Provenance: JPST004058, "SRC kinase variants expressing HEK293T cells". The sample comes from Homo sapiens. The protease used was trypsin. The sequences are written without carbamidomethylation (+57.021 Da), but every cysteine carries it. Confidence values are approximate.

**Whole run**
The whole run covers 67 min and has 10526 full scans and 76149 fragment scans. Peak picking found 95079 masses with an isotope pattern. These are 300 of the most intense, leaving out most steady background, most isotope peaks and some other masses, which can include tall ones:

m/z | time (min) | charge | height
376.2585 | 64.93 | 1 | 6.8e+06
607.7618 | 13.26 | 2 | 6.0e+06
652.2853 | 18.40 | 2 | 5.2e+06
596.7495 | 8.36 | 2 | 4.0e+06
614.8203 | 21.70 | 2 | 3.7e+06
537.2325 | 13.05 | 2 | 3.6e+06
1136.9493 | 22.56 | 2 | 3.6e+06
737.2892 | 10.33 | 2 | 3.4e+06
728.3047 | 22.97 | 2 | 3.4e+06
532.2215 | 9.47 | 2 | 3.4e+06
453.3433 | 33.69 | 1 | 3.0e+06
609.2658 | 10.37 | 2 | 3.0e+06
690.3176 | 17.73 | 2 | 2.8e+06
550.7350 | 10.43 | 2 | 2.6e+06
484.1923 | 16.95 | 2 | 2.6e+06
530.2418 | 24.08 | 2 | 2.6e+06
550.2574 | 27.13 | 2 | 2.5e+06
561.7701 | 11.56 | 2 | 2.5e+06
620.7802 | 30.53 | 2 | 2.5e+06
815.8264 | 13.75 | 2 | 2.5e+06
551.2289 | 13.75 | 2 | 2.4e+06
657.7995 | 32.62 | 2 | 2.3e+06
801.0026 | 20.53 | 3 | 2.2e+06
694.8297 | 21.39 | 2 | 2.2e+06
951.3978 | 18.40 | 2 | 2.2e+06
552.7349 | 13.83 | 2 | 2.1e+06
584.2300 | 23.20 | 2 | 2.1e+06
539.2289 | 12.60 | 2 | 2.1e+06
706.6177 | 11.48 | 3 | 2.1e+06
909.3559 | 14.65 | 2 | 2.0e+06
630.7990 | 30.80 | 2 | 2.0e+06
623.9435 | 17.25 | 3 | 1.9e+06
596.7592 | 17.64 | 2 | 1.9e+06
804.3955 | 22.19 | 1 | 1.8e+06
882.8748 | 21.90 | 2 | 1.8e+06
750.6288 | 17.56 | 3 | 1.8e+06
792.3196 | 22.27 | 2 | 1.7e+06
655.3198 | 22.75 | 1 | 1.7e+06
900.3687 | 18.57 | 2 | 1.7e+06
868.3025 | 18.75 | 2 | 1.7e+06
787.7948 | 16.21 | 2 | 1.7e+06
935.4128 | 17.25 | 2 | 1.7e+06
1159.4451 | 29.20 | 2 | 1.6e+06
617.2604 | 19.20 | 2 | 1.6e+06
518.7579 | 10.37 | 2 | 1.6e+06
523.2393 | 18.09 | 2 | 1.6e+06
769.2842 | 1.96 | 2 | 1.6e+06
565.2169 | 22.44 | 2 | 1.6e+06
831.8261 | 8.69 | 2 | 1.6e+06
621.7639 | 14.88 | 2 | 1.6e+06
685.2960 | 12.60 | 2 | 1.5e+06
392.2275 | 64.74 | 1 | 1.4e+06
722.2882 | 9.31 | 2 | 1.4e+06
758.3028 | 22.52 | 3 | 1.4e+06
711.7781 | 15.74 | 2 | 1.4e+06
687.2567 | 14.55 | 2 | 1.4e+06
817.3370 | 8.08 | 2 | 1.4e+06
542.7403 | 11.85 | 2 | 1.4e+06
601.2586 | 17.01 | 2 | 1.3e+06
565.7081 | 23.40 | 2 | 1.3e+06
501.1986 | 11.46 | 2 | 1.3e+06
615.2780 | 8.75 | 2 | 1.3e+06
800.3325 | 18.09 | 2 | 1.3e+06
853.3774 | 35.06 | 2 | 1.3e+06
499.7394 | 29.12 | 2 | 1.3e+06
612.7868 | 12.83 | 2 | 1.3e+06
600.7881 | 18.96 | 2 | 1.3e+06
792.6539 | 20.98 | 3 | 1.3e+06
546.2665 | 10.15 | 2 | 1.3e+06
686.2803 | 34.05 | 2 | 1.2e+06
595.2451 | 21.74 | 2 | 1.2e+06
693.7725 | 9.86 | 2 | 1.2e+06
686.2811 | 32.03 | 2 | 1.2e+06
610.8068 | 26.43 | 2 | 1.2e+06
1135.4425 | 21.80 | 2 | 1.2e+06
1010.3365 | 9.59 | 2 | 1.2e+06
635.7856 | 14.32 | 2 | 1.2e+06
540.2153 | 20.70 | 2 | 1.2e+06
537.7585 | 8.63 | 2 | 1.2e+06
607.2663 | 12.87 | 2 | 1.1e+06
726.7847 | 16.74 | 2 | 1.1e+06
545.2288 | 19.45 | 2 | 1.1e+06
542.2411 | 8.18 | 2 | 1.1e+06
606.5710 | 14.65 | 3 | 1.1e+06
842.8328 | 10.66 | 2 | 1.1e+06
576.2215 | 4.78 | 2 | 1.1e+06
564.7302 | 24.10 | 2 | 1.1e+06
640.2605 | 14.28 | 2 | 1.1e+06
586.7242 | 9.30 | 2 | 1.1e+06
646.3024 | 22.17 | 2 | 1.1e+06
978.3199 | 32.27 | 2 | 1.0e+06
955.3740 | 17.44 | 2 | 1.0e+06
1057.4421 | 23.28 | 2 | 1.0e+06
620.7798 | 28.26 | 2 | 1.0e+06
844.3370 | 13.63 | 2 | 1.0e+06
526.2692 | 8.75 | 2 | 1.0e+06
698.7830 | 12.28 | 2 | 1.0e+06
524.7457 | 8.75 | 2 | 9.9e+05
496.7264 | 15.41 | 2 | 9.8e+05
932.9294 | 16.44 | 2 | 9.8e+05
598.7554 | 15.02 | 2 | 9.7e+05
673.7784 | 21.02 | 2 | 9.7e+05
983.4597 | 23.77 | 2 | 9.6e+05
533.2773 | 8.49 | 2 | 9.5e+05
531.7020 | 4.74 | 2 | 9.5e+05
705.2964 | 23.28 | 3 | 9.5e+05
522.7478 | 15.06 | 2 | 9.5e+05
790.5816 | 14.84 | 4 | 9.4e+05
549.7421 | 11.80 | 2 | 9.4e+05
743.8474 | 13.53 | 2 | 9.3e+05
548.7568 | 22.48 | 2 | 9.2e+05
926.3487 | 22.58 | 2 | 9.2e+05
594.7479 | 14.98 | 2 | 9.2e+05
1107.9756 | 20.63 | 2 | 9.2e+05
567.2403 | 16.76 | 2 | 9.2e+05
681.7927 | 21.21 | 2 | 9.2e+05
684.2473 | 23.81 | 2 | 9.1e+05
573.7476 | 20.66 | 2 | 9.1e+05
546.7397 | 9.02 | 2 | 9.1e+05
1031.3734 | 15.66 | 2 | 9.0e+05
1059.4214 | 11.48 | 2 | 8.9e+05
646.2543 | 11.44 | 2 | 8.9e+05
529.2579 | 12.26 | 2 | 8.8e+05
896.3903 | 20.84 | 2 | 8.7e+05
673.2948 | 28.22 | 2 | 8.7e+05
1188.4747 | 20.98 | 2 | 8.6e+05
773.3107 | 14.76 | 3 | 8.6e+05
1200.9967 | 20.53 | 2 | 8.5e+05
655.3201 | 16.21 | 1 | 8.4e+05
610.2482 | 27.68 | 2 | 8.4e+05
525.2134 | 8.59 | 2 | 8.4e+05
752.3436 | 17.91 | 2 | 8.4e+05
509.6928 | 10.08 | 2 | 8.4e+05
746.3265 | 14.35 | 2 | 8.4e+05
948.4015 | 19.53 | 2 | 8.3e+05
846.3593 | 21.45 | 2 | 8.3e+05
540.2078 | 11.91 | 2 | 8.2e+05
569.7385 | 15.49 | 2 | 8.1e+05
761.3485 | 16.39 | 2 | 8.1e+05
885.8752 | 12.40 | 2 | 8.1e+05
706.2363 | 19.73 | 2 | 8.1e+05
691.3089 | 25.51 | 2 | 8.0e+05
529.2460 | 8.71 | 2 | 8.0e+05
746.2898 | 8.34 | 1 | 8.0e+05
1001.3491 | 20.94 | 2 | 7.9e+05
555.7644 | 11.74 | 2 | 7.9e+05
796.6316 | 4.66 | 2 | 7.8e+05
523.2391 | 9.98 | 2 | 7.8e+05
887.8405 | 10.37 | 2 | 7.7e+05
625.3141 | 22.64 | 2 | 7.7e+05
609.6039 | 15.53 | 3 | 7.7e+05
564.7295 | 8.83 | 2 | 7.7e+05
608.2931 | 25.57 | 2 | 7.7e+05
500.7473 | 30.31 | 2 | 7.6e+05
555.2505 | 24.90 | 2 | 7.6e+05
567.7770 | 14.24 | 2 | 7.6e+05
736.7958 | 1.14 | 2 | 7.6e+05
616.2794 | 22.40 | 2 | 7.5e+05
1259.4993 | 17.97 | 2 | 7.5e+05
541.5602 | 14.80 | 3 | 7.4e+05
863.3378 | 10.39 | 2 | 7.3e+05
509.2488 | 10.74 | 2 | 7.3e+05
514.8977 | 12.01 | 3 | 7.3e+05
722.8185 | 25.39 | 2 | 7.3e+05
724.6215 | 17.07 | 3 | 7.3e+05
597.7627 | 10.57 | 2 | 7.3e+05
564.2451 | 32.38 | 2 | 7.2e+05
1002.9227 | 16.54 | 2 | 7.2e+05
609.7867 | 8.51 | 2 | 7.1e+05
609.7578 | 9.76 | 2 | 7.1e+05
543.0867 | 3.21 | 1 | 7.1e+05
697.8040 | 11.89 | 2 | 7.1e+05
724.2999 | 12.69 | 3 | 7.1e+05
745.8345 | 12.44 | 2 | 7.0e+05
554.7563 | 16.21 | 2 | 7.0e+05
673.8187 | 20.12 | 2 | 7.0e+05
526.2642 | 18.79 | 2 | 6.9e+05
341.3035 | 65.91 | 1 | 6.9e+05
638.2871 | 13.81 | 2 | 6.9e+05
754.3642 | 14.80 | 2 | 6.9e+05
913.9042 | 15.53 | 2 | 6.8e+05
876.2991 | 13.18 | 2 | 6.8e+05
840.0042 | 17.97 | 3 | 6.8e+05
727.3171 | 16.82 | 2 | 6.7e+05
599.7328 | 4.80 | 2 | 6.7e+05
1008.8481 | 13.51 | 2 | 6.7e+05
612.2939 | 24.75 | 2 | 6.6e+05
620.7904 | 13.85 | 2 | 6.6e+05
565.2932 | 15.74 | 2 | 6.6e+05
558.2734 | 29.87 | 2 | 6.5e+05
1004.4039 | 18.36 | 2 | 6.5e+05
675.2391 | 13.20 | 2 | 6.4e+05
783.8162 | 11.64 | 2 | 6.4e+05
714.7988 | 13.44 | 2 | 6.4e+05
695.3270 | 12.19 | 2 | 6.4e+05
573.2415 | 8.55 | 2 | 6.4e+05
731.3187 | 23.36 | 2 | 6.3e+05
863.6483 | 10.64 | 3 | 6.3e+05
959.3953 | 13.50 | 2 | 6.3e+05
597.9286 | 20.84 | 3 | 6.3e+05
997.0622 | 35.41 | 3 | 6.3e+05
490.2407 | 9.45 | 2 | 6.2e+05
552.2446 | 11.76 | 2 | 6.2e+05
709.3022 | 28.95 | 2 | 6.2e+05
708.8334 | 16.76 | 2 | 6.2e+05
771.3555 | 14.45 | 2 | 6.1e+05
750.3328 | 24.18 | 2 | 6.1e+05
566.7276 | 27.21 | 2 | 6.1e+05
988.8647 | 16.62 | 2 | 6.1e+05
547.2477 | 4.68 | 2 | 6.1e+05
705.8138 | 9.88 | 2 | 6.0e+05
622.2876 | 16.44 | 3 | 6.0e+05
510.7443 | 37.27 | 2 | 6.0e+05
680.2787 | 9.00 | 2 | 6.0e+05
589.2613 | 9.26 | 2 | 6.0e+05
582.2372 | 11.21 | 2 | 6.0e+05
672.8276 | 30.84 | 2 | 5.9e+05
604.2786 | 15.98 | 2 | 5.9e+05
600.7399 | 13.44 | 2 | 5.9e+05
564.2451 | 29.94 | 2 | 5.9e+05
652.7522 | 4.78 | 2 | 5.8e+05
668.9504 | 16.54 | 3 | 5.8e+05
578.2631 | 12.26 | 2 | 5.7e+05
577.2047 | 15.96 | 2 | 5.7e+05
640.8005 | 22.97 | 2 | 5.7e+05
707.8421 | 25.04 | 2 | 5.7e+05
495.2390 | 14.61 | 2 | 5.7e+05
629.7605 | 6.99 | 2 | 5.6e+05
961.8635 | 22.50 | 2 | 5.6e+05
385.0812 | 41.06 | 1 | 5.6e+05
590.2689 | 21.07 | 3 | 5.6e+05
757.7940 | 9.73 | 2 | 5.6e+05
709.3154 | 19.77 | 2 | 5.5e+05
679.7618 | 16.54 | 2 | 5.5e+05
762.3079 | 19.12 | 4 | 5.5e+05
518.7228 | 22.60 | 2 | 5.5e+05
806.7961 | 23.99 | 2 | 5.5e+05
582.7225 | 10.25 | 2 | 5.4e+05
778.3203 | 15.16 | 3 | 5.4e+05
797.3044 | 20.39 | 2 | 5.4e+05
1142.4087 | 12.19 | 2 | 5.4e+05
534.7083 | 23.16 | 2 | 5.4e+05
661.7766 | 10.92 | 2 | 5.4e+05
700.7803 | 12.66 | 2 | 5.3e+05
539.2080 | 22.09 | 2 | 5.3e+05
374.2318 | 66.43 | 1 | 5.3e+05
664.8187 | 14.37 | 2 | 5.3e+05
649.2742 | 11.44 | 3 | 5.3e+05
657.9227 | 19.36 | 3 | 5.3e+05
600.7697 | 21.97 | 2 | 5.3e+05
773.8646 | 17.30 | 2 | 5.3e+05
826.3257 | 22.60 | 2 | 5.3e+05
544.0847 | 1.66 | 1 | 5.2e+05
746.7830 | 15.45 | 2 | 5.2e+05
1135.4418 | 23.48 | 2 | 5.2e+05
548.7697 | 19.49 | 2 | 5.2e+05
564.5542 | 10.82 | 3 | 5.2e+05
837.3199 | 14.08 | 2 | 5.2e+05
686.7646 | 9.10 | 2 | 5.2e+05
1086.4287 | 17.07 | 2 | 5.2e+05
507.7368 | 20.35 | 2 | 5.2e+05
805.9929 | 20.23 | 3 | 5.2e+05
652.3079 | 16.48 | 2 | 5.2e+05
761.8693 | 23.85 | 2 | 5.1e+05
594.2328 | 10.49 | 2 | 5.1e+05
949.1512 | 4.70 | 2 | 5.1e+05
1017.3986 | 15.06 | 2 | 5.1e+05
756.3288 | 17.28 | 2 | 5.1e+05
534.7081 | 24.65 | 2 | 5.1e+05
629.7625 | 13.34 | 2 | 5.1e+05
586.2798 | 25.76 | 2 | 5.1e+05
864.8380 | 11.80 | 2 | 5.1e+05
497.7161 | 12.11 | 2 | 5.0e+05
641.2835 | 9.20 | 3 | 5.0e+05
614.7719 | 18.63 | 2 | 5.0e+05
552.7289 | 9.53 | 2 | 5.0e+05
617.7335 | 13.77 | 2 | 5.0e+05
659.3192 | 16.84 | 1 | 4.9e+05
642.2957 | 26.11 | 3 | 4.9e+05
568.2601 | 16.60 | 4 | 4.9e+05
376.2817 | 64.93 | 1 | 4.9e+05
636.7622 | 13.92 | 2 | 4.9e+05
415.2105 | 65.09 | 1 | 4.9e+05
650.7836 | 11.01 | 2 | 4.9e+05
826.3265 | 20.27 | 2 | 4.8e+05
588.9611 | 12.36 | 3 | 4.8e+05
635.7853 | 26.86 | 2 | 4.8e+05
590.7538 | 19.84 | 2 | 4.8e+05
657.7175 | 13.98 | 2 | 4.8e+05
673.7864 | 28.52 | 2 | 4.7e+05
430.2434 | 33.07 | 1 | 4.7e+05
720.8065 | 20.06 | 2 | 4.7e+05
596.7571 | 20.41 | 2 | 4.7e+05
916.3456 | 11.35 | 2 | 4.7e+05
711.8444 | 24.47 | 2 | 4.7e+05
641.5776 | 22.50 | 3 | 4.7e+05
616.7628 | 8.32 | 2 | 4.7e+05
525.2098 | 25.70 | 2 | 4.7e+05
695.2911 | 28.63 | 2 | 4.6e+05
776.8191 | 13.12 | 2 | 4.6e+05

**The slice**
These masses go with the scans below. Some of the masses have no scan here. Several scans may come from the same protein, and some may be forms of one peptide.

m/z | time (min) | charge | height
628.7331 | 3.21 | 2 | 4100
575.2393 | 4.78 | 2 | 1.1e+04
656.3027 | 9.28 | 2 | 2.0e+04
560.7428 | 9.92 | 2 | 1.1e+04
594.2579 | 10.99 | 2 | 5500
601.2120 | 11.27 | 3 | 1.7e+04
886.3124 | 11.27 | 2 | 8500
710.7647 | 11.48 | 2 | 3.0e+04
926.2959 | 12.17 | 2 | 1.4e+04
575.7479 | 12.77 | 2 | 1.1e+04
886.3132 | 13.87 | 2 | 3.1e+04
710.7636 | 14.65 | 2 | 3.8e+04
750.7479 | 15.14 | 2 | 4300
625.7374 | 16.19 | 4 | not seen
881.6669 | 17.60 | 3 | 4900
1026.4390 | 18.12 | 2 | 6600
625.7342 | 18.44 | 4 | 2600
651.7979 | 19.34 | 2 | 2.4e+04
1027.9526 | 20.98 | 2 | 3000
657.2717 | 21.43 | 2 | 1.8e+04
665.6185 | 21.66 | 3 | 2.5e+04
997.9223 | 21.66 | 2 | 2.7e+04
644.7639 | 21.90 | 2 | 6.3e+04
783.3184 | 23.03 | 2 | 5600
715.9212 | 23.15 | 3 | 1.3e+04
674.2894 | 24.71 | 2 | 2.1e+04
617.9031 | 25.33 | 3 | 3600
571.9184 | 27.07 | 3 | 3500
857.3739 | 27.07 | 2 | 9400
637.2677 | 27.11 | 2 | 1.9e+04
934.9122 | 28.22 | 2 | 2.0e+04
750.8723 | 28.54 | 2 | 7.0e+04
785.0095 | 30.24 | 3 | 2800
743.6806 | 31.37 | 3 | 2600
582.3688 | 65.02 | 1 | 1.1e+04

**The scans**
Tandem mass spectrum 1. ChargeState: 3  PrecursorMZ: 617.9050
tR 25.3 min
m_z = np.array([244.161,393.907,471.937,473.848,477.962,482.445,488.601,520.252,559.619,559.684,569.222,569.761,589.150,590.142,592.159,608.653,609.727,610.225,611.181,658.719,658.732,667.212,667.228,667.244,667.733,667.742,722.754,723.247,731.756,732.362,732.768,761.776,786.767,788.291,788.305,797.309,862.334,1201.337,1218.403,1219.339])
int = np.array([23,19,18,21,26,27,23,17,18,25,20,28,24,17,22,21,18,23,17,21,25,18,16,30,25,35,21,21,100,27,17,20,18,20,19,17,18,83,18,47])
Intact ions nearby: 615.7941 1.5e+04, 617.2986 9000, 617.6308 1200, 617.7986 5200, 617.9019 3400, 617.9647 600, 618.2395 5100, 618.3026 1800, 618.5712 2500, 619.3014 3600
Best candidate: EFLEDY(ph)DDDRDDPK
Posterior probability: 90%
From: RNA-binding protein 25 (RBM25, P49756)
Annotation: 244.161 y2; 609.727 y9 2+; 610.225 y9 2+ iso1; 658.719 y10-NH3 2+; 667.228 y10 2+; 667.733 y10 2+ iso1; 722.754 y11-H2O 2+; 723.247 y11-NH3 2+; 731.756 y11 2+; 788.291 y12 2+; 1218.403 y9

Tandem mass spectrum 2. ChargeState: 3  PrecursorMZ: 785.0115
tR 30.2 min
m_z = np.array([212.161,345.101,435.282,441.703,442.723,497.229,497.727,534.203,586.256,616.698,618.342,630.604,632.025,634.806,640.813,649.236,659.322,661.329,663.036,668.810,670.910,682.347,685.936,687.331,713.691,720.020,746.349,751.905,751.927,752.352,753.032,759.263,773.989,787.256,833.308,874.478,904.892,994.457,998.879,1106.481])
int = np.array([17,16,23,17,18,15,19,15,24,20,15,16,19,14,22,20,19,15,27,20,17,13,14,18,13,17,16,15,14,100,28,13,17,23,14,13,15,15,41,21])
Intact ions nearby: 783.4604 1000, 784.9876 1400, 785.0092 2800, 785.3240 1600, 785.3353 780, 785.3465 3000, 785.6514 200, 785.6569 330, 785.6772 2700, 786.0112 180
Best candidate: RVS(ph)RSS(ph)FSSDPDESEGIPLK
Posterior probability: 25%
Also possible: RVSRS(ph)S(ph)FSSDPDESEGIPLK, probability 25%; RVS(ph)RS(ph)SFSSDPDESEGIPLK, probability 20%; other, probability 30%
The peaks do not settle the modification site.
From: a variant or close relative of Proliferation marker protein Ki-67 (MKI67, P46013), if the peptide is right
Annotation under the best match: 441.703 b7-H3PO4 2+; 534.203 b8 2+; 586.256 b10-H3PO4 2+; 634.806 y12-H2O 2+; 687.331 y13 2+; 752.352 prec-H3PO4 3+; 833.308 b6; 998.879 b17 2+

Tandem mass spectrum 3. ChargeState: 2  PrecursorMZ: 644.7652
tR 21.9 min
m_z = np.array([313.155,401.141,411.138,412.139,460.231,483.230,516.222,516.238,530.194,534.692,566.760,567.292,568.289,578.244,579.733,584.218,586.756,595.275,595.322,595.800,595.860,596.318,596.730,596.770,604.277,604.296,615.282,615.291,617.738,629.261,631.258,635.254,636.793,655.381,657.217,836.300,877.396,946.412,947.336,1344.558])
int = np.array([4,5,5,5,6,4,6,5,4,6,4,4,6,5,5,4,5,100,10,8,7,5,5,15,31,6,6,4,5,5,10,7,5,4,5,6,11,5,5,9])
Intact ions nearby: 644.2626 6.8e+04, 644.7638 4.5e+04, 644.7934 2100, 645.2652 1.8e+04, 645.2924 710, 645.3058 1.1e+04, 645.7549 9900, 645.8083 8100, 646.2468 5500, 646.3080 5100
Best candidate: no reliable match

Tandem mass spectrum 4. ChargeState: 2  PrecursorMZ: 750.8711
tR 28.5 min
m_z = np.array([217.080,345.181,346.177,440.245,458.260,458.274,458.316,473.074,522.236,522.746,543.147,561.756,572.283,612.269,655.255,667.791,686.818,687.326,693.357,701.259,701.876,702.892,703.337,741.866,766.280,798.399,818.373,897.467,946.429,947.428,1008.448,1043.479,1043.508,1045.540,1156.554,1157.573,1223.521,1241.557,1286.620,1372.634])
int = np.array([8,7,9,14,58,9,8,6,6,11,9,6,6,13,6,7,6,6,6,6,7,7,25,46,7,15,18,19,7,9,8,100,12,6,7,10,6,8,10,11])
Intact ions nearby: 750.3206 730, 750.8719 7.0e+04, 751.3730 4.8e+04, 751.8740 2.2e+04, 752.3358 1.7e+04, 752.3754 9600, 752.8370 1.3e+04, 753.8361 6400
Best candidate: KSELPQDVY(ph)TIK
Posterior probability: 99%
From: Serine/threonine-protein phosphatase 2A 56 kDa regulatory subunit delta isoform (PPP2R5D, Q14738)
Annotation: 217.080 internal SE; 345.181 b3; 440.245 b4-H2O; 458.260 b4; 522.236 y8 2+; 561.756 b9-H2O 2+; 612.269 b10-H2O 2+; 686.818 y11 2+; 687.326 y11 2+ iso1; 701.876 prec-H3PO4 2+; 703.337 y5; 741.866 prec-H2O 2+; 798.399 b7; 818.373 y6; 897.467 b8; 946.429 y7; 947.428 y7 iso1; 1043.479 y8; 1156.554 y9; 1223.521 b10-H2O; 1241.557 b10; 1372.634 y11

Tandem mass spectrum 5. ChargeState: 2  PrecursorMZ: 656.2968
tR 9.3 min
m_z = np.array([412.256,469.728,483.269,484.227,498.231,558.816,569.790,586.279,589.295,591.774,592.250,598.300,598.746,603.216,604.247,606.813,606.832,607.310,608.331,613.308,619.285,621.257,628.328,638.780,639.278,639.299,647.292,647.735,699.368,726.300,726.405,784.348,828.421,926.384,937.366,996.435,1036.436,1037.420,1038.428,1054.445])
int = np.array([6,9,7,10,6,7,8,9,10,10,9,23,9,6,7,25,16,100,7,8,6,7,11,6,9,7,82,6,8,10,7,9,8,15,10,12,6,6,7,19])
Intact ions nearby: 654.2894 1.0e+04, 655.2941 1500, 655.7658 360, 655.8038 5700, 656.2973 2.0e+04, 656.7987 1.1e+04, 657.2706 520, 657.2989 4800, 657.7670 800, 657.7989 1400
Best candidate: EKQEASES(ph)PVK
Posterior probability: 95%
From: Forkhead box protein K2 (FOXK2, Q01167)
Annotation: 412.256 y4-H3PO4; 586.279 b5; 591.774 y10 2+; 607.310 prec-H3PO4 2+; 621.257 y5-H2O; 628.328 y6-H3PO4; 639.278 y5; 647.292 prec-H2O 2+; 699.368 y7-H3PO4; 726.300 y6; 784.348 b7-H2O; 828.421 y8-H3PO4; 926.384 y8; 1036.436 y9-H2O; 1037.420 y9-NH3; 1038.428 y9-NH3 iso1; 1054.445 y9

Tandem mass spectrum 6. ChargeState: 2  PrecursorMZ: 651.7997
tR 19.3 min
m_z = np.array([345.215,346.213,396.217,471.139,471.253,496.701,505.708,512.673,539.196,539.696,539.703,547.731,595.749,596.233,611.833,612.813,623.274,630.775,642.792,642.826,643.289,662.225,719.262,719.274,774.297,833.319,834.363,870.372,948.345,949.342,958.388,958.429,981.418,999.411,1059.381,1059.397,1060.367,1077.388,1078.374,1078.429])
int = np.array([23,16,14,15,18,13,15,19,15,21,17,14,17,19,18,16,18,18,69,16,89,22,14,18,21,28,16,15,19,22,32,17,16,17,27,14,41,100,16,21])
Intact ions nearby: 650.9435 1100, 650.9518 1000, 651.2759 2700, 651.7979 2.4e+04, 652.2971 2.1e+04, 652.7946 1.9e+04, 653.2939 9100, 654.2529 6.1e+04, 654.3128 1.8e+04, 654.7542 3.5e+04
Best candidate: RFEPY(ph)ANPTK
Posterior probability: 30%
Also possible: other, probability 70%
From: Heterogeneous nuclear ribonucleoprotein M (HNRNPM, P52272), if the peptide is right
Annotation: 345.215 y3; 642.792 prec-H2O 2+; 643.289 prec-NH3 2+; 870.372 y7; 958.388 b7; 981.418 y8-H2O; 999.411 y8

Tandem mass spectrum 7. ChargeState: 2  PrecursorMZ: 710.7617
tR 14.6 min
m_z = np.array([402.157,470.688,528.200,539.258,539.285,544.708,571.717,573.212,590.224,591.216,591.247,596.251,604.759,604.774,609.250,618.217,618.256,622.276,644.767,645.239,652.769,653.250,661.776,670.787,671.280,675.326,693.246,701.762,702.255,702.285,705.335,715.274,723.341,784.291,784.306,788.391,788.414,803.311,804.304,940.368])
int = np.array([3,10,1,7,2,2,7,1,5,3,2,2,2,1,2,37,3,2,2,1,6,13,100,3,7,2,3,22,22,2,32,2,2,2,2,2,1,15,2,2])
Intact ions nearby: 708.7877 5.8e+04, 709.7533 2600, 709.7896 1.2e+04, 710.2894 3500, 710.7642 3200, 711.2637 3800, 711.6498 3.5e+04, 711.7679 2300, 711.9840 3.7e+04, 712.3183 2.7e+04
Best candidate: DYSDHPS(ph)GGSYR
Posterior probability: 95%
From: RNA-binding motif protein, X chromosome (RBMX, P38159) (or a close relative)
Annotation: 402.157 y7 2+; 470.688 y8 2+; 528.200 y9 2+; 539.258 y5; 571.717 y10 2+; 590.224 a5; 618.217 b5; 653.250 y11 2+; 661.776 prec-H3PO4 2+; 701.762 prec-H2O 2+; 702.255 prec-NH3 2+; 705.335 y7-H3PO4; 715.274 b6; 784.291 b7-H3PO4; 803.311 y7; 940.368 y8

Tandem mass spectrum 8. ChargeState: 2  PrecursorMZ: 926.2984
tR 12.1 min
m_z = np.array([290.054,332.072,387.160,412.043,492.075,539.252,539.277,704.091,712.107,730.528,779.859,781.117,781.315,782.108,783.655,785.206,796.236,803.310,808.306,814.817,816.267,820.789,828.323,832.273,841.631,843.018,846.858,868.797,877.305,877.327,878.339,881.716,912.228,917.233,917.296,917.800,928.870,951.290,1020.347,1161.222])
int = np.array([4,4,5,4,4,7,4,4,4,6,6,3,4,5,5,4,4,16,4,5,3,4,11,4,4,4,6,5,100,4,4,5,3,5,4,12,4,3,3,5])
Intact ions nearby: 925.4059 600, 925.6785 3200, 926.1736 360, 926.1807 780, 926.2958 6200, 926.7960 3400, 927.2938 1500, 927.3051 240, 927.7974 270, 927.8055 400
Best candidate: DRDY(ph)S(ph)DHPS(ph)GGSYR
Posterior probability: 20%
Also possible: DRDY(ph)S(ph)DHPSGGSY(ph)R, probability 10%; DRDY(ph)S(ph)DHPSGGS(ph)YR, probability 5%; other, probability 65%
The peaks do not settle the modification site.
From: RNA-binding motif protein, X chromosome (RBMX, P38159) (or a close relative), if the peptide is right
Annotation under the best match: 387.160 b3; 539.252 y5; 803.310 y7; 877.305 prec-H3PO4 2+; 912.228 b6; 917.296 prec-H2O 2+; 951.290 b7-H3PO4

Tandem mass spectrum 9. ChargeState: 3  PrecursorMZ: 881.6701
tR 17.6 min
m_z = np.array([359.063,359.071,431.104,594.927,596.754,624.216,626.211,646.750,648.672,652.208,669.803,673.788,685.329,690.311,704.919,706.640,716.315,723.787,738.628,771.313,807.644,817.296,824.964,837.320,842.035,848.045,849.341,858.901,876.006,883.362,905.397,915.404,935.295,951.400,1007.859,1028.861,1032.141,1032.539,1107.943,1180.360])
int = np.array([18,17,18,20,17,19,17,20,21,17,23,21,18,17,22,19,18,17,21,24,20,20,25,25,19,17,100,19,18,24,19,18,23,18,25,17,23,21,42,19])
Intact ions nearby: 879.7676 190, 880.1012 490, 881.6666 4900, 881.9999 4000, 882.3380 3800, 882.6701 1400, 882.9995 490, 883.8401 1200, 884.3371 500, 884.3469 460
Best candidate: no peptide assigned

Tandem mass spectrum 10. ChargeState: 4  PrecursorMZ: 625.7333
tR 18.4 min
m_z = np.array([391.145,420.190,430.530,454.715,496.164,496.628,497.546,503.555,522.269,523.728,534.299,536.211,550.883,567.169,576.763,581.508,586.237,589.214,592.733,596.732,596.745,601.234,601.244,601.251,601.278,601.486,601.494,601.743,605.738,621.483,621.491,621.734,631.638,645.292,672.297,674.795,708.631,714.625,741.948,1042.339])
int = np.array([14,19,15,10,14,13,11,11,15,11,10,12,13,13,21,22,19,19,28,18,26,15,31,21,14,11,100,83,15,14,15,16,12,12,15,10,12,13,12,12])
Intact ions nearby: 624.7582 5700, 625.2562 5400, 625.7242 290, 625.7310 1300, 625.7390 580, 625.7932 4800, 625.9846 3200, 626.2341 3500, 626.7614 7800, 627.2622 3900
Best candidate: DYTY(ph)RDY(ph)GHSSSRDDYPSR
Posterior probability: 15%
Also possible: DY(ph)TYRDY(ph)GHSSSRDDYPSR, probability 10%; DY(ph)TY(ph)RDYGHSSSRDDYPSR, probability 10%; other, probability 65%
The peaks do not settle the modification site.
From: RNA-binding motif protein, X chromosome (RBMX, P38159) (or a close relative), if the peptide is right
Annotation under the best match: 454.715 y7 2+; 522.269 y4; 536.211 y13 3+; 601.244 prec-H3PO4 4+; 621.483 prec-NH3 4+; 621.734 prec-NH3 4+ iso1

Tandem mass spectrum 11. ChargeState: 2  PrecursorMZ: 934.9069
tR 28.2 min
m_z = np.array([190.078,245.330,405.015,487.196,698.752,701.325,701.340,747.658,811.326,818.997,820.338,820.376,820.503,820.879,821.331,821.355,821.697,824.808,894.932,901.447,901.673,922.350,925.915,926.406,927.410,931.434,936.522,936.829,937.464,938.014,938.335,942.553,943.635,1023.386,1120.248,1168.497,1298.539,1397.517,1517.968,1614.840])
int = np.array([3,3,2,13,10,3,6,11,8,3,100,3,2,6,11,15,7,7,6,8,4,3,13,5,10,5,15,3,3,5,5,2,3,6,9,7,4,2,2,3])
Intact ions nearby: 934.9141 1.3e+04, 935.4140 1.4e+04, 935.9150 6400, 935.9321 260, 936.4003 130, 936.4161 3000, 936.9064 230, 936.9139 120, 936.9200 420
Best candidate: TKPPEGY(ph)DTVTLY(ph)PK
Posterior probability: 90%
From: PDZ and LIM domain protein 3 (PDLIM3, Q53GG5)
Annotation: 487.196 y3; 701.325 y5; 811.326 y13-H2O 2+; 820.338 y13 2+; 901.447 y7; 925.915 prec-H2O 2+; 926.406 prec-NH3 2+; 1168.497 b10

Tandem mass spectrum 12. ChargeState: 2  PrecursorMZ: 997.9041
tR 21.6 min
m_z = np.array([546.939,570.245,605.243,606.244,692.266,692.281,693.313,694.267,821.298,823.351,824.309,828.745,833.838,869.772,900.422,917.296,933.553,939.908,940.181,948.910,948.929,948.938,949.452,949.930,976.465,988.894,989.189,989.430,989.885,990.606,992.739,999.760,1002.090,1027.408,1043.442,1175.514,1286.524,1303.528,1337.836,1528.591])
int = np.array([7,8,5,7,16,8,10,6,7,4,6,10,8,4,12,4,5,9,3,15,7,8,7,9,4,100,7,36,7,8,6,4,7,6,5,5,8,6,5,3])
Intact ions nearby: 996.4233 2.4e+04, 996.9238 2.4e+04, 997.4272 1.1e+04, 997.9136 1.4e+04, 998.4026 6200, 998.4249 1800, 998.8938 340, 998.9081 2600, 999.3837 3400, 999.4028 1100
Best candidate: EAEHLY(ph)HTLESS(ph)YQK
Posterior probability: 35%
Also possible: EAEHLY(ph)HTLESSY(ph)QK, probability 20%; EAEHLY(ph)HTLES(ph)SYQK, probability 20%; EAEHLYHT(ph)LESSY(ph)QK, probability 10%
The peaks do not settle the modification site.
From: CLIP-associating protein 1 (CLASP1, Q7Z460)
Annotation under the best match: 605.243 y4; 692.266 y5; 821.298 y6; 948.910 prec-H3PO4 2+; 988.894 prec-H2O 2+; 1303.528 b10; 1528.591 y11

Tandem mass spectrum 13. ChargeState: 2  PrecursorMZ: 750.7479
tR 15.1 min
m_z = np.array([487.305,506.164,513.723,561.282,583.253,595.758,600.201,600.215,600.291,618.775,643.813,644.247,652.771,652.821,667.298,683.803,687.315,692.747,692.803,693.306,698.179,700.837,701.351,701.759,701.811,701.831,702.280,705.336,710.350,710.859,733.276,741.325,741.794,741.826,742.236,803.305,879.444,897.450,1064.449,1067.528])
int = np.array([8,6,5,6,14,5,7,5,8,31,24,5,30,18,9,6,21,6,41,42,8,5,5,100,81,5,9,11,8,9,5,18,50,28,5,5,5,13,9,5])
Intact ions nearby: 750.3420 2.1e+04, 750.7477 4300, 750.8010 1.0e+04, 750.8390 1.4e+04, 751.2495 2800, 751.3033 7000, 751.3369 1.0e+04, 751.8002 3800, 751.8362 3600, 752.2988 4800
Best candidate: DYS(ph)DHPS(ph)GGSYR
Posterior probability: 20%
Also possible: DYS(ph)DHPSGGS(ph)YR, probability 20%; DYS(ph)DHPSGGSY(ph)R, probability 10%; DY(ph)SDHPS(ph)GGSYR, probability 5%; other, probability 45%
The peaks do not settle the modification site.
From: RNA-binding motif protein, X chromosome (RBMX, P38159) (or a close relative), if the peptide is right
Annotation under the best match: 600.201 b5-H3PO4; 644.247 y11-H3PO4 2+; 698.179 b5; 701.759 prec-H3PO4 2+; 705.336 y7-H3PO4; 742.236 prec-NH3 2+; 803.305 y7

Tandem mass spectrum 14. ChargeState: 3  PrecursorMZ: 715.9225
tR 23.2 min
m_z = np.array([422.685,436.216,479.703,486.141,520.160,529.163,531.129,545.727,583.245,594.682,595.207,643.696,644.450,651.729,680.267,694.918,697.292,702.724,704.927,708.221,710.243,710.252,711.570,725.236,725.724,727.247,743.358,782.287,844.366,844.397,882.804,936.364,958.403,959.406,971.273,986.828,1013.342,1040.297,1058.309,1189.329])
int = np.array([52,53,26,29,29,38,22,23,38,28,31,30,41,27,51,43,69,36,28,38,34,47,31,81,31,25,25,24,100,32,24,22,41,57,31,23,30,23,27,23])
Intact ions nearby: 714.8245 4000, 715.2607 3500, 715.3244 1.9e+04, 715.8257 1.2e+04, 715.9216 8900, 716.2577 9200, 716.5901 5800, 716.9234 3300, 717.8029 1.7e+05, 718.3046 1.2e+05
Best candidate: GGHMDDGGY(ph)SMNFNM(ox)SSSR
Posterior probability: 80%
Also possible: GGHMDDGGYS(ph)MNFNM(ox)SSSR, probability 10%
The peaks do not settle the modification site.
From: RNA-binding motif protein, X chromosome (RBMX, P38159) (or a close relative)
Annotation under the best match: 422.685 y7 2+; 436.216 y4; 479.703 y8 2+; 520.160 b10-H2O 2+; 529.163 b10 2+; 583.245 y5; 594.682 b11 2+; 680.267 y6-NH3; 697.292 y6; 710.243 prec-NH3 3+; 710.252 y11 2+; 725.236 b13 2+; 727.247 b8; 844.366 y7; 958.403 y8

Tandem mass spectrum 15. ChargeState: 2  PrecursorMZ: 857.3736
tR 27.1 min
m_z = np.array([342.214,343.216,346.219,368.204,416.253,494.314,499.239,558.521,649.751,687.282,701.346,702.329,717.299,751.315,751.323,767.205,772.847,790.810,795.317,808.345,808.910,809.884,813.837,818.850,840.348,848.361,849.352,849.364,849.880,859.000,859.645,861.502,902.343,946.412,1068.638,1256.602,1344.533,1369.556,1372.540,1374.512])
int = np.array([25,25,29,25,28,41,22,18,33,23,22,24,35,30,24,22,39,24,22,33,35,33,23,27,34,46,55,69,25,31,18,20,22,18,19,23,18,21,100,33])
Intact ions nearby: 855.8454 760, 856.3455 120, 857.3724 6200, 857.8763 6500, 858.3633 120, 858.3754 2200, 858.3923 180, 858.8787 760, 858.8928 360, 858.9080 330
Best candidate: VNKPMELY(ph)Y(ph)APTK
Posterior probability: 90%
From: E3 ubiquitin-protein ligase RING2 (RNF2, Q99496)
Annotation: 342.214 b3; 416.253 y4; 649.751 b9 2+; 848.361 prec-H2O 2+; 1369.556 b10; 1372.540 y10

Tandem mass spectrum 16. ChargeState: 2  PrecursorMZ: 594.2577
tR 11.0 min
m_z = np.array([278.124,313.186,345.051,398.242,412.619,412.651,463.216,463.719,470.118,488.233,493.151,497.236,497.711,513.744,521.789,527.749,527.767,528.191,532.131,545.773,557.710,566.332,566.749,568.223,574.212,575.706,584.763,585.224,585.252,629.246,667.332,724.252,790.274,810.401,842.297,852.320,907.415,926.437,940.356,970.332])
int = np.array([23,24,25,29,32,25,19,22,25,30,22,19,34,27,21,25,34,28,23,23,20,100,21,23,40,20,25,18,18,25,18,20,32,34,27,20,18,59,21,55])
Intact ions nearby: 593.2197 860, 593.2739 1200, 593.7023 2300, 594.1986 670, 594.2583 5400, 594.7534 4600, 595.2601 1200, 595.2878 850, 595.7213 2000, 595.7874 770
Best candidate: KPATPAEDDED
Posterior probability: 70%
Also possible: other, probability 30%
From: Elongation factor 1-delta (EEF1D, P29692), if the peptide is right
Annotation: 398.242 b4; 463.216 b9 2+; 528.191 internal PAEDD; 566.332 b6; 585.252 prec-H2O 2+; 790.274 y7; 810.401 b8; 907.415 b9-H2O

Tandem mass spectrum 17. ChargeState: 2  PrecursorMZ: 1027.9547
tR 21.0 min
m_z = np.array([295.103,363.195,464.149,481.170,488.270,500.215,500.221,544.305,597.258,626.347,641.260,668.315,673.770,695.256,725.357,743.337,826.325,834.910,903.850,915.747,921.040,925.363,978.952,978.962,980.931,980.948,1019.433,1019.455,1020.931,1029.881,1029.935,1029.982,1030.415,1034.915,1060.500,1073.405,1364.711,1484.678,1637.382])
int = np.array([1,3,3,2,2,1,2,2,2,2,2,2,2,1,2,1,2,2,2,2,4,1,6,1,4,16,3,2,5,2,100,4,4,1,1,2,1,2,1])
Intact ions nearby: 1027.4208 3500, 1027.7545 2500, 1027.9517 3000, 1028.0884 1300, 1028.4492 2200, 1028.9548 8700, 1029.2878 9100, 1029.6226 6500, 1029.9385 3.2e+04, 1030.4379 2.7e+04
Best candidate: IACKS(ph)PPPESMDTPTSTR
Posterior probability: 15%
Also possible: IACKSPPPESMDT(ph)PTSTR, probability 15%; IACKSPPPESMDTPTS(ph)TR, probability 10%; IACKSPPPESMDTPT(ph)STR, probability 10%; other, probability 50%
The peaks do not settle the modification site.
From: Proliferation marker protein Ki-67 (MKI67, P46013), if the peptide is right
Annotation under the best match: 363.195 y3; 978.962 prec-H3PO4 2+; 1019.433 prec-NH3 2+; 1484.678 y14-H3PO4

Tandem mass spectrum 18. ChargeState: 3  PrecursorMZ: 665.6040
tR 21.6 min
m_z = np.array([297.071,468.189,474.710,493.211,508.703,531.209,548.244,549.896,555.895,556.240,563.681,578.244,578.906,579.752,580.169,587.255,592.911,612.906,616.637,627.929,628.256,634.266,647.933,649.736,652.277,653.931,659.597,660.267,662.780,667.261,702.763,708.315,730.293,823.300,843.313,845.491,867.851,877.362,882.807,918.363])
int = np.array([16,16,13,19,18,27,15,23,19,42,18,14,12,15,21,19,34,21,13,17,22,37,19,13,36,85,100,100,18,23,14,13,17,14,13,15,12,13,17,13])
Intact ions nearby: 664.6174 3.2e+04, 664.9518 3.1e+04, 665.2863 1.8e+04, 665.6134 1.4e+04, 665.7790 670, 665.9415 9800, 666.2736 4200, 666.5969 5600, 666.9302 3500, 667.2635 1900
Best candidate: EAEHLY(ph)HTLES(ph)SYQK
Posterior probability: 45%
Also possible: EAEHLY(ph)HTLESS(ph)YQK, probability 25%; EAEHLY(ph)HTLESSY(ph)QK, probability 15%
The peaks do not settle the modification site.
From: CLIP-associating protein 1 (CLASP1, Q7Z460)
Annotation under the best match: 531.209 b8 2+; 555.895 y12 3+; 578.244 y9-NH3 2+; 652.277 b10 2+; 659.597 prec-H2O 3+; 730.293 b12-H3PO4 2+; 823.300 b6

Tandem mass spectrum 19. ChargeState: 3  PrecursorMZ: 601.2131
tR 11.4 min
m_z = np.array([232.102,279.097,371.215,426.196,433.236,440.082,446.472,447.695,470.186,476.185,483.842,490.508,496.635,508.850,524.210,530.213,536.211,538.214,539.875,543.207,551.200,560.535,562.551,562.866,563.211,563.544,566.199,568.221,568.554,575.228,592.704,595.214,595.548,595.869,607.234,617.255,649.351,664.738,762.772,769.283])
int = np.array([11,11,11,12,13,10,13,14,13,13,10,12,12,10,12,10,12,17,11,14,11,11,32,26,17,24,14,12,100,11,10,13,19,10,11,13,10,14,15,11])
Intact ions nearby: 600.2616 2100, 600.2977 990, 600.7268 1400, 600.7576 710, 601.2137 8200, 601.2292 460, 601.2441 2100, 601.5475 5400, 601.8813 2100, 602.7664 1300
Best candidate: DY(ph)GHSSSRDDY(ph)PSR
Posterior probability: 15%
Also possible: DYGHSS(ph)SRDDY(ph)PSR, probability 15%; DYGHS(ph)SSRDDY(ph)PSR, probability 10%; DYGHSSSRDDY(ph)PS(ph)R, probability 5%; other, probability 55%
The peaks do not settle the modification site.
From: RNA-binding motif protein, X chromosome (RBMX, P38159) (or a close relative), if the peptide is right
Annotation under the best match: 538.214 y8 2+; 562.866 y13 3+; 568.554 prec-H3PO4 3+; 595.214 prec-H2O 3+; 595.548 prec-NH3 3+

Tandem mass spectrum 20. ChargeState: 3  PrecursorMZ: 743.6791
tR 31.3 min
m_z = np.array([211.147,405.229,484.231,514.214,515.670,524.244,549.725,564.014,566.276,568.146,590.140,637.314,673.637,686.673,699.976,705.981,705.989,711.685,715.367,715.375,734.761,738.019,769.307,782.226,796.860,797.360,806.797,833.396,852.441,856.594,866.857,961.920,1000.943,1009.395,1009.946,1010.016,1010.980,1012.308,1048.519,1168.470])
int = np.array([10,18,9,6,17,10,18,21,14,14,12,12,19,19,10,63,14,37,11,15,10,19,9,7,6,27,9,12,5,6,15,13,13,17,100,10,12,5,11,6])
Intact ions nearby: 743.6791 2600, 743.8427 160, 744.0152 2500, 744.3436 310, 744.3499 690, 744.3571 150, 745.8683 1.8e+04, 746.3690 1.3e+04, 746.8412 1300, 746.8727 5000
Best candidate: LPPEEASPY(ph)VVDHGESGPLR
Posterior probability: 80%
Also possible: LPPEEAS(ph)PYVVDHGESGPLR, probability 10%
The peaks do not settle the modification site.
From: Protein transport protein Sec24C (SEC24C, P53992)
Annotation under the best match: 211.147 b2; 484.231 y9 2+; 514.214 internal PEEAS; 566.276 b5; 637.314 b6; 673.637 y18 3+; 705.981 y19 3+; 715.375 y7; 796.860 y14 2+; 852.441 y8; 1000.943 y18-H2O 2+; 1009.946 y18 2+; 1048.519 y10-H2O

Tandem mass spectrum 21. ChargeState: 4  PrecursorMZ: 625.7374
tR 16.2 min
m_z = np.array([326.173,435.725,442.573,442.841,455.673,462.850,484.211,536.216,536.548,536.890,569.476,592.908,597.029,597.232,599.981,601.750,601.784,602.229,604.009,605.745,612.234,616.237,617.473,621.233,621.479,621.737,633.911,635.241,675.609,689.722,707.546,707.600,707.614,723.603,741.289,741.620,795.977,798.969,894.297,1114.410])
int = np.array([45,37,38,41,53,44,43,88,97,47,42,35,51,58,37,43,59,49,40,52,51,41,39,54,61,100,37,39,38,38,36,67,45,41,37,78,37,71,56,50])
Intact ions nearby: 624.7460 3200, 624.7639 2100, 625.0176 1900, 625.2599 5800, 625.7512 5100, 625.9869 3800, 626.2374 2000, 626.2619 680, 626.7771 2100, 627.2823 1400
Best candidate: DYTY(ph)RDYGHSSSRDDY(ph)PSR
Posterior probability: 35%
Also possible: DY(ph)TYRDYGHSSSRDDY(ph)PSR, probability 30%; DYTYRDY(ph)GHSSSRDDY(ph)PSR, probability 5%; other, probability 30%
The peaks do not settle the modification site.
From: RNA-binding motif protein, X chromosome (RBMX, P38159) (or a close relative), if the peptide is right
Annotation under the best match: 462.850 y11 3+; 536.216 y13 3+; 536.548 y13 3+ iso1; 602.229 y4; 616.237 y10-H2O 2+; 621.233 prec-H2O 4+; 621.479 prec-NH3 4+; 707.600 y16 3+; 741.289 y17 3+; 741.620 y17 3+ iso1; 894.297 b6; 1114.410 b8

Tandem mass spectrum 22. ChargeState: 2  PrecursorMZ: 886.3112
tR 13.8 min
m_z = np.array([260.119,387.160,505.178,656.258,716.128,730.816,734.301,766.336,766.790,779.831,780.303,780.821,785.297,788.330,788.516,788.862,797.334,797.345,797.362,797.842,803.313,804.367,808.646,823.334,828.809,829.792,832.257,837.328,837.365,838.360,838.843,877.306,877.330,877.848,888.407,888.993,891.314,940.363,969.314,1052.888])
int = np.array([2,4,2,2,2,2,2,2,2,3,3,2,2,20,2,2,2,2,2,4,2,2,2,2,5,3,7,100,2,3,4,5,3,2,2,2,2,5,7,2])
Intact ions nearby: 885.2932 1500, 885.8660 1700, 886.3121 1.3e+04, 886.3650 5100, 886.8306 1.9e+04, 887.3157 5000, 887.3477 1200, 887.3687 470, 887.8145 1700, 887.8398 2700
Compared with scan 7, the neutral mass is about 351.10 Da heavier. Recurring here: that scan's y7 and y8. Shifted by that mass, divided by the ion's charge: scan 7's b5 to 969.314 (b7 here), y11 2+ to 828.809 (y13 2+ here).
Best candidate: DRDY(ph)SDHPSGGSY(ph)R
Posterior probability: 65%
Also possible: DRDY(ph)SDHPSGGS(ph)YR, probability 10%; DRDYS(ph)DHPSGGSY(ph)R, probability 5%; DRDY(ph)SDHPS(ph)GGSYR, probability 5%
The peaks do not settle the modification site.
From: RNA-binding motif protein, X chromosome (RBMX, P38159) (or a close relative)
Annotation under the best match: 387.160 b3; 505.178 y3; 785.297 y7-H2O; 803.313 y7; 828.809 y13 2+; 832.257 b6; 837.328 prec-H3PO4 2+; 877.306 prec-H2O 2+; 940.363 y8; 969.314 b7

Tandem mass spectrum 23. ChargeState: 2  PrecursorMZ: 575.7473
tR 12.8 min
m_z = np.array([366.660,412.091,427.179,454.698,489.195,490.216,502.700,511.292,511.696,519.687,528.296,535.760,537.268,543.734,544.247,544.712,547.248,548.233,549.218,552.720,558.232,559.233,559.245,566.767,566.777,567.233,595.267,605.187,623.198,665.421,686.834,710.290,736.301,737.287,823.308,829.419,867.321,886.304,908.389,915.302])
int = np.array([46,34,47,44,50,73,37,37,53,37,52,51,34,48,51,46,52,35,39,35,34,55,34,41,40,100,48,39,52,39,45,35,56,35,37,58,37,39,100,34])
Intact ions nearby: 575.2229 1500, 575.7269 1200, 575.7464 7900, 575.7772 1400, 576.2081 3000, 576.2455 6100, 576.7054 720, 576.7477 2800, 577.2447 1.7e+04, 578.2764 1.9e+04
Best candidate: GNAY(ph)HLMHK
Posterior probability: 99%
From: Deubiquitinase DESI2 (DESI2, Q9BSY9)
Annotation: 454.698 y6 2+; 490.216 y7 2+; 502.700 b8 2+; 528.296 y4; 567.233 prec-NH3 2+; 605.187 b5-H2O; 623.198 b5; 867.321 b7; 908.389 y6

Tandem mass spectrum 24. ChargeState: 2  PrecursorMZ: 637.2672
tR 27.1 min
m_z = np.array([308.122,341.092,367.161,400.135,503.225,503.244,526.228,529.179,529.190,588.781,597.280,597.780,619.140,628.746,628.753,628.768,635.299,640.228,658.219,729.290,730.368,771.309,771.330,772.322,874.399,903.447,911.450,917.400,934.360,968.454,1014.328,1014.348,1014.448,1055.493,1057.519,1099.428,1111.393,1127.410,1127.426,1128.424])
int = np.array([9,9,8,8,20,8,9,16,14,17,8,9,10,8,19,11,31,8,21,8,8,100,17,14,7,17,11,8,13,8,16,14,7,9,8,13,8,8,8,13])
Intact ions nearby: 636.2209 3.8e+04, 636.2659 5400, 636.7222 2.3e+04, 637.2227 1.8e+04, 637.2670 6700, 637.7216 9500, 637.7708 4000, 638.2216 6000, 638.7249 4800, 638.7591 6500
Best candidate: RY(ph)EEIY(ph)LK
Posterior probability: 99%
From: Retinoblastoma-associated protein (RB1, P06400)
Annotation: 400.135 b2; 503.225 y3; 529.179 b3; 628.753 prec-NH3 2+; 658.219 b4; 771.309 b5; 874.399 y6; 1014.328 b6; 1099.428 y7-H2O; 1127.426 b7

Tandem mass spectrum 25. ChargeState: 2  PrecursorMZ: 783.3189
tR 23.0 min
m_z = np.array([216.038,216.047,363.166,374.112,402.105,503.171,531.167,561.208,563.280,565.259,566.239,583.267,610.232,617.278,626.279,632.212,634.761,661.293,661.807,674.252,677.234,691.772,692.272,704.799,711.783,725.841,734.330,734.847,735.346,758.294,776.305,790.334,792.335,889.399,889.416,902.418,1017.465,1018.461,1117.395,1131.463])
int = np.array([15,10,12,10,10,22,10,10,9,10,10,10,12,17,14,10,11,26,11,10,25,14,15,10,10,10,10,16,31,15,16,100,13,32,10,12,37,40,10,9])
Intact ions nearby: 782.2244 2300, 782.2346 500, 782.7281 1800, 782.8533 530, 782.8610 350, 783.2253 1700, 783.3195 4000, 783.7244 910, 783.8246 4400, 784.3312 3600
Best candidate: Y(ph)ASFQVENDQER
Posterior probability: 98%
From: Protein transport protein Sec24C (SEC24C, P53992)
Annotation: 216.038 a1; 363.166 internal SFQ; 374.112 a3; 402.105 b3; 531.167 b4-H2O; 617.278 y10-H2O 2+; 626.279 y10 2+; 661.293 y5; 661.807 y11 2+; 677.234 b5; 734.330 prec-H3PO4 2+; 758.294 b6-H2O; 776.305 b6; 790.334 y6; 889.399 y7; 1017.465 y8; 1018.461 y8 iso1; 1117.395 b9-NH3

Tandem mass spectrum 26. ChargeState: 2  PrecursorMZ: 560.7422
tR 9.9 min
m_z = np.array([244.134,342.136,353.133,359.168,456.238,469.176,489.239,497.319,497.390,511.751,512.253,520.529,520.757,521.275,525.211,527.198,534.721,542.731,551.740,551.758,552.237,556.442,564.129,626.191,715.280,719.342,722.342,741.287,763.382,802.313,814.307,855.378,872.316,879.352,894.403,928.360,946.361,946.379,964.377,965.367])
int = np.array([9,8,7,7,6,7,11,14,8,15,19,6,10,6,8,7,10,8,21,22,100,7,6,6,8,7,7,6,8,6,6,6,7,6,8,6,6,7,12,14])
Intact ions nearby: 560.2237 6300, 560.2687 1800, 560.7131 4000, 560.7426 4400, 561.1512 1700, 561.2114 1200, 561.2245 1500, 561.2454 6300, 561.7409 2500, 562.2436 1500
Best candidate: RSDLY(ph)SSGR
Posterior probability: 75%
Also possible: other, probability 25%
From: RNA-binding motif protein, X chromosome (RBMX, P38159), if the peptide is right
Annotation: 359.168 b3; 511.751 prec-H3PO4 2+; 512.253 prec-H3PO4 2+ iso1; 551.740 prec-H2O 2+; 715.280 b5; 802.313 b6; 872.316 b7-NH3; 928.360 b8-H2O; 946.361 b8; 964.377 y8

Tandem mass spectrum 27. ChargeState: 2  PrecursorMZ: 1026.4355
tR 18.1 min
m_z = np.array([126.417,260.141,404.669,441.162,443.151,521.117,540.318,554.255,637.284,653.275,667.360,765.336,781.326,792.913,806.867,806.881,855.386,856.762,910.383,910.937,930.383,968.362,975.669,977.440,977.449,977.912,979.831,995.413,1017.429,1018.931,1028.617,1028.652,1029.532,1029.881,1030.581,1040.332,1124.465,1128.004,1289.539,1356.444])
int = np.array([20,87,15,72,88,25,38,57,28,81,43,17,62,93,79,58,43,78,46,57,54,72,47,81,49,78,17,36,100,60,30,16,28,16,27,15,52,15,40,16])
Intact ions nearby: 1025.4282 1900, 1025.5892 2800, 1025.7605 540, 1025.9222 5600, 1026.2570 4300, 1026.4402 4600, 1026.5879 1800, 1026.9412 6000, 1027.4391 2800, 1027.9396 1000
Best candidate: MKT(ph)PVQYSQQQNS(ph)PQK
Posterior probability: 80%
Also possible: MKT(ph)PVQYS(ph)QQQNSPQK, probability 10%
The peaks do not settle the modification site.
From: Proliferation marker protein Ki-67 (MKI67, P46013)
Annotation under the best match: 260.141 b2; 441.162 b3; 637.284 b5; 653.275 y5; 667.360 b6-H3PO4; 765.336 b6; 781.326 y6; 910.383 b7-H2O; 977.449 prec-H3PO4 2+; 1017.429 prec-H2O 2+; 1124.465 y9

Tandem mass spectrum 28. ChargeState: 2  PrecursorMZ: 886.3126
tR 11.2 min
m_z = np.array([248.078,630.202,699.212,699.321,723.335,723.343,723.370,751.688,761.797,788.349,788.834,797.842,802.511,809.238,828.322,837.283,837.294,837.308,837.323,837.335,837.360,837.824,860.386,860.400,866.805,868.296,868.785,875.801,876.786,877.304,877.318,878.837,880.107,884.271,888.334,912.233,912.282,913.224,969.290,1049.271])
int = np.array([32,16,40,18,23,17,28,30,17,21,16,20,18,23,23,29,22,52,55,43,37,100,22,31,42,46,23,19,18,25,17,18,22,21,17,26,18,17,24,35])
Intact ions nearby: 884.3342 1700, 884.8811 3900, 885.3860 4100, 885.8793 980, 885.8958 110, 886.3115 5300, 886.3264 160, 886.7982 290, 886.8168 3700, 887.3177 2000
Best candidate: DRDY(ph)S(ph)DHPSGGSYR
Posterior probability: 90%
From: RNA-binding motif protein, X chromosome (RBMX, P38159) (or a close relative)
Annotation: 630.202 b4; 699.212 b5-H3PO4; 723.343 y7; 837.323 prec-H3PO4 2+; 837.824 prec-H3PO4 2+ iso1; 860.400 y8; 877.304 prec-H2O 2+; 912.233 b6; 1049.271 b7

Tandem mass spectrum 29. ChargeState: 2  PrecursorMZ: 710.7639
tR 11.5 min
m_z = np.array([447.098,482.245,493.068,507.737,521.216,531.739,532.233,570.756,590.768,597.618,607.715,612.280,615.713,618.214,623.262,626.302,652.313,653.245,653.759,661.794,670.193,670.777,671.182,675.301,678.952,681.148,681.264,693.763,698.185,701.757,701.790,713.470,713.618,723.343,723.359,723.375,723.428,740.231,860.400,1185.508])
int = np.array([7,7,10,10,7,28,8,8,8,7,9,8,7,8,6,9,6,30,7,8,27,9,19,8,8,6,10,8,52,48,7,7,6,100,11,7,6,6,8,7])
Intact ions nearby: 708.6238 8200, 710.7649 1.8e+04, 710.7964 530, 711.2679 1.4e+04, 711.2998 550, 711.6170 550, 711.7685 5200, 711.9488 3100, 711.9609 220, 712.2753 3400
Compared with scan 28, this peptide measures about 351.10 Da lighter. Recurring here: scan 28's y7 and y8. Shifted by that mass: scan 28's b7 to 698.185 (b5 here).
Best candidate: DY(ph)SDHPSGGSYR
Posterior probability: 90%
From: RNA-binding motif protein, X chromosome (RBMX, P38159) (or a close relative)
Annotation: 482.245 y4; 531.739 y10 2+; 653.245 y11 2+; 670.193 a5; 698.185 b5; 701.757 prec-H2O 2+; 723.343 y7; 860.400 y8

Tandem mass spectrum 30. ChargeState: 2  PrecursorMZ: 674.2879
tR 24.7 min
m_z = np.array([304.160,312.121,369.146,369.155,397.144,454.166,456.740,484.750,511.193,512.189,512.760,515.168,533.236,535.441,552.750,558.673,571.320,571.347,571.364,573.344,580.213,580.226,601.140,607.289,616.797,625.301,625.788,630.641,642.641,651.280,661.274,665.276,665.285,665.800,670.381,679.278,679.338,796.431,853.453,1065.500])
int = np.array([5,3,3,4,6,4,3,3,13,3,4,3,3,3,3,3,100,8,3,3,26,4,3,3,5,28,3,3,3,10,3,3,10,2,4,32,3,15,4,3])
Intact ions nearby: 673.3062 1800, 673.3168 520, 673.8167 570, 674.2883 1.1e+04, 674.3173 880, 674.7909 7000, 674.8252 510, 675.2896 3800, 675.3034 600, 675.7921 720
Best candidate: (pyro)-QGGGGGGGS(ph)VPGIER
Posterior probability: 99%
From: Heterogeneous nuclear ribonucleoprotein M (HNRNPM, P52272)
Annotation: 304.160 y2; 397.144 b6; 454.166 b7; 511.193 b8; 512.760 y12-H3PO4 2+; 533.236 y11 2+; 552.750 y12-H2O 2+; 571.320 y5; 580.213 b9-H3PO4; 625.301 prec-H3PO4 2+; 665.285 prec-H2O 2+; 670.381 y6; 679.278 b10-H3PO4; 796.431 y8-H3PO4; 853.453 y9-H3PO4

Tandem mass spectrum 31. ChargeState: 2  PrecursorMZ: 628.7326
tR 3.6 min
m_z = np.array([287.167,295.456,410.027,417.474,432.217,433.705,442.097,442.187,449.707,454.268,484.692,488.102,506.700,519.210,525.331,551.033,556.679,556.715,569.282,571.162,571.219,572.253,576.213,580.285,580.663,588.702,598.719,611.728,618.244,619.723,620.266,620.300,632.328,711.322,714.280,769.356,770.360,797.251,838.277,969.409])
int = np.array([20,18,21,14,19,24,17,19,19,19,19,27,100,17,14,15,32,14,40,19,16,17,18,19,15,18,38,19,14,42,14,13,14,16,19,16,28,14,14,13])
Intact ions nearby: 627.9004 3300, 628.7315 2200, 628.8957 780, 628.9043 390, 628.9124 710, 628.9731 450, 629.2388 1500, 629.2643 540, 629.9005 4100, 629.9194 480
Best candidate: DEY(ph)EAHQER
Posterior probability: 99%
From: E3 ubiquitin-protein ligase RING2 (RNF2, Q99496)
Annotation: 432.217 y3; 488.102 b3; 506.700 y7 2+; 569.282 y4; 571.219 y8 2+; 619.723 prec-H2O 2+; 769.356 y6

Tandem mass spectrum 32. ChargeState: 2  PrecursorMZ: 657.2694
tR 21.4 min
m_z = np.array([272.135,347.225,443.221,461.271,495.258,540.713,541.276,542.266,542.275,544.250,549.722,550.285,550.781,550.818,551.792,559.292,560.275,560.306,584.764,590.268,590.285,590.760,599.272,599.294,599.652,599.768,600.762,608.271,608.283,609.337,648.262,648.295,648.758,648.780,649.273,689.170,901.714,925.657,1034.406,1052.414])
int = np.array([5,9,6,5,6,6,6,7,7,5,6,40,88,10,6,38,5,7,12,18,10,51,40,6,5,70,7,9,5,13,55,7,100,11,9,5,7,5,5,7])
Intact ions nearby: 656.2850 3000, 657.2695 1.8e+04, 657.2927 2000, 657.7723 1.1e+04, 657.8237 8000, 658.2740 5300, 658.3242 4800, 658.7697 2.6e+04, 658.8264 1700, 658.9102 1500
Best candidate: QSS(ph)S(ph)RFNLSK
Posterior probability: 70%
Also possible: QSS(ph)SRFNLS(ph)K, probability 5%; QSSS(ph)RFNLS(ph)K, probability 5%; other, probability 20%
The peaks do not settle the modification site.
From: Serine/threonine-protein phosphatase 2A 56 kDa regulatory subunit delta isoform (PPP2R5D, Q14738)
Annotation under the best match: 347.225 y3; 461.271 y4; 540.713 y8-H2O 2+; 544.250 y9-H3PO4 2+; 549.722 y8 2+; 608.283 prec-H3PO4 2+; 648.262 prec-H2O 2+; 648.758 prec-NH3 2+; 689.170 b5-NH3

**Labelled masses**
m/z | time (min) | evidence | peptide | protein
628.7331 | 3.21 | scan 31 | DEY(ph)EAHQER | RNF2
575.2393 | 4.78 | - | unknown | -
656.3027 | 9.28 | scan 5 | EKQEASES(ph)PVK | FOXK2
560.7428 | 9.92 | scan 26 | RSDLY(ph)SSGR (uncertain) | RBMX, if the peptide is right
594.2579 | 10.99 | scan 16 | KPATPAEDDED (uncertain) | EEF1D, if the peptide is right
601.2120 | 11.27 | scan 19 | DY(ph)GHSSSRDDY(ph)PSR (only a guess) | RBMX (or a close relative), if the peptide is right
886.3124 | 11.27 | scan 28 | DRDY(ph)S(ph)DHPSGGSYR | RBMX (or a close relative)
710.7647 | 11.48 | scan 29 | DY(ph)SDHPSGGSYR | RBMX (or a close relative)
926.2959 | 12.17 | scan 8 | DRDY(ph)S(ph)DHPS(ph)GGSYR (only a guess) | RBMX (or a close relative), if the peptide is right
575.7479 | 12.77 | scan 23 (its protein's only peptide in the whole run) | GNAY(ph)HLMHK | DESI2 (rests on one peptide)
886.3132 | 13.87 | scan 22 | DRDY(ph)SDHPSGGSY(ph)R (site uncertain) | RBMX (or a close relative)
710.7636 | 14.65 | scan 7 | DYSDHPS(ph)GGSYR | RBMX (or a close relative)
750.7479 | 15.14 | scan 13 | DYS(ph)DHPS(ph)GGSYR (only a guess) | RBMX (or a close relative), if the peptide is right
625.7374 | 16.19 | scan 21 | DYTY(ph)RDYGHSSSRDDY(ph)PSR (only a guess) | RBMX (or a close relative), if the peptide is right
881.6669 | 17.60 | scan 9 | unknown | -
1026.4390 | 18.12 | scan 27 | MKT(ph)PVQYSQQQNS(ph)PQK (site uncertain) | MKI67
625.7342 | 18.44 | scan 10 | DYTY(ph)RDY(ph)GHSSSRDDYPSR (only a guess) | RBMX (or a close relative), if the peptide is right
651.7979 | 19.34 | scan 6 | RFEPY(ph)ANPTK (only a guess) | HNRNPM, if the peptide is right
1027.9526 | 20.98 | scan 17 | IACKS(ph)PPPESMDTPTSTR (only a guess) | MKI67, if the peptide is right
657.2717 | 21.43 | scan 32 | QSS(ph)S(ph)RFNLSK (site uncertain) | PPP2R5D
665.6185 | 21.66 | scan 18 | EAEHLY(ph)HTLES(ph)SYQK (site uncertain) | CLASP1
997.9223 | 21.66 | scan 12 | EAEHLY(ph)HTLESS(ph)YQK (site uncertain) | CLASP1
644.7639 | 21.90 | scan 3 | unknown | -
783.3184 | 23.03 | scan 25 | Y(ph)ASFQVENDQER | SEC24C
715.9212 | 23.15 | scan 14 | GGHMDDGGY(ph)SMNFNM(ox)SSSR (site uncertain) | RBMX (or a close relative)
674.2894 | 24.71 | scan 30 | (pyro)-QGGGGGGGS(ph)VPGIER | HNRNPM
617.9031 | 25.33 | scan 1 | EFLEDY(ph)DDDRDDPK | RBM25
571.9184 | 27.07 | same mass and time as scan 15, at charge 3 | VNKPMELY(ph)Y(ph)APTK | RNF2
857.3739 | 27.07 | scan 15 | VNKPMELY(ph)Y(ph)APTK | RNF2
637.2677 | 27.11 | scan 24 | RY(ph)EEIY(ph)LK | RB1
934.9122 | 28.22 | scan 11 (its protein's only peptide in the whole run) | TKPPEGY(ph)DTVTLY(ph)PK | PDLIM3 (rests on one peptide)
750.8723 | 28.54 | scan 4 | KSELPQDVY(ph)TIK | PPP2R5D
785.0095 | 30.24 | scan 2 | RVS(ph)RSS(ph)FSSDPDESEGIPLK (only a guess) | a variant or close relative of MKI67, if the peptide is right
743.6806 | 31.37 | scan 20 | LPPEEASPY(ph)VVDHGESGPLR (site uncertain) | SEC24C
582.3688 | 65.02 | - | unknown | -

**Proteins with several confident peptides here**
- Scans 4 and 32: 2 peptides of Serine/threonine-protein phosphatase 2A 56 kDa regulatory subunit delta isoform (PPP2R5D, Q14738). These scans cover residues 87-96 and 572-583 of its 602 residues.
- Scans 7, 14, 22, 28 and 29: 3 peptides of RNA-binding motif protein, X chromosome (RBMX, P38159). These scans cover residues 126-144 and 269-282 of its 391 residues. Each could also come from a close relative. Scans 8, 10, 13, 19, 21 and 26 may belong here too.
- Scans 15 and 31: 2 peptides of E3 ubiquitin-protein ligase RING2 (RNF2, Q99496). These scans cover residues 118-126 and 321-333 of its 336 residues.
- Scans 20 and 25: 2 peptides of Protein transport protein Sec24C (SEC24C, P53992). These scans cover residues 405-424 and 723-734 of its 1094 residues.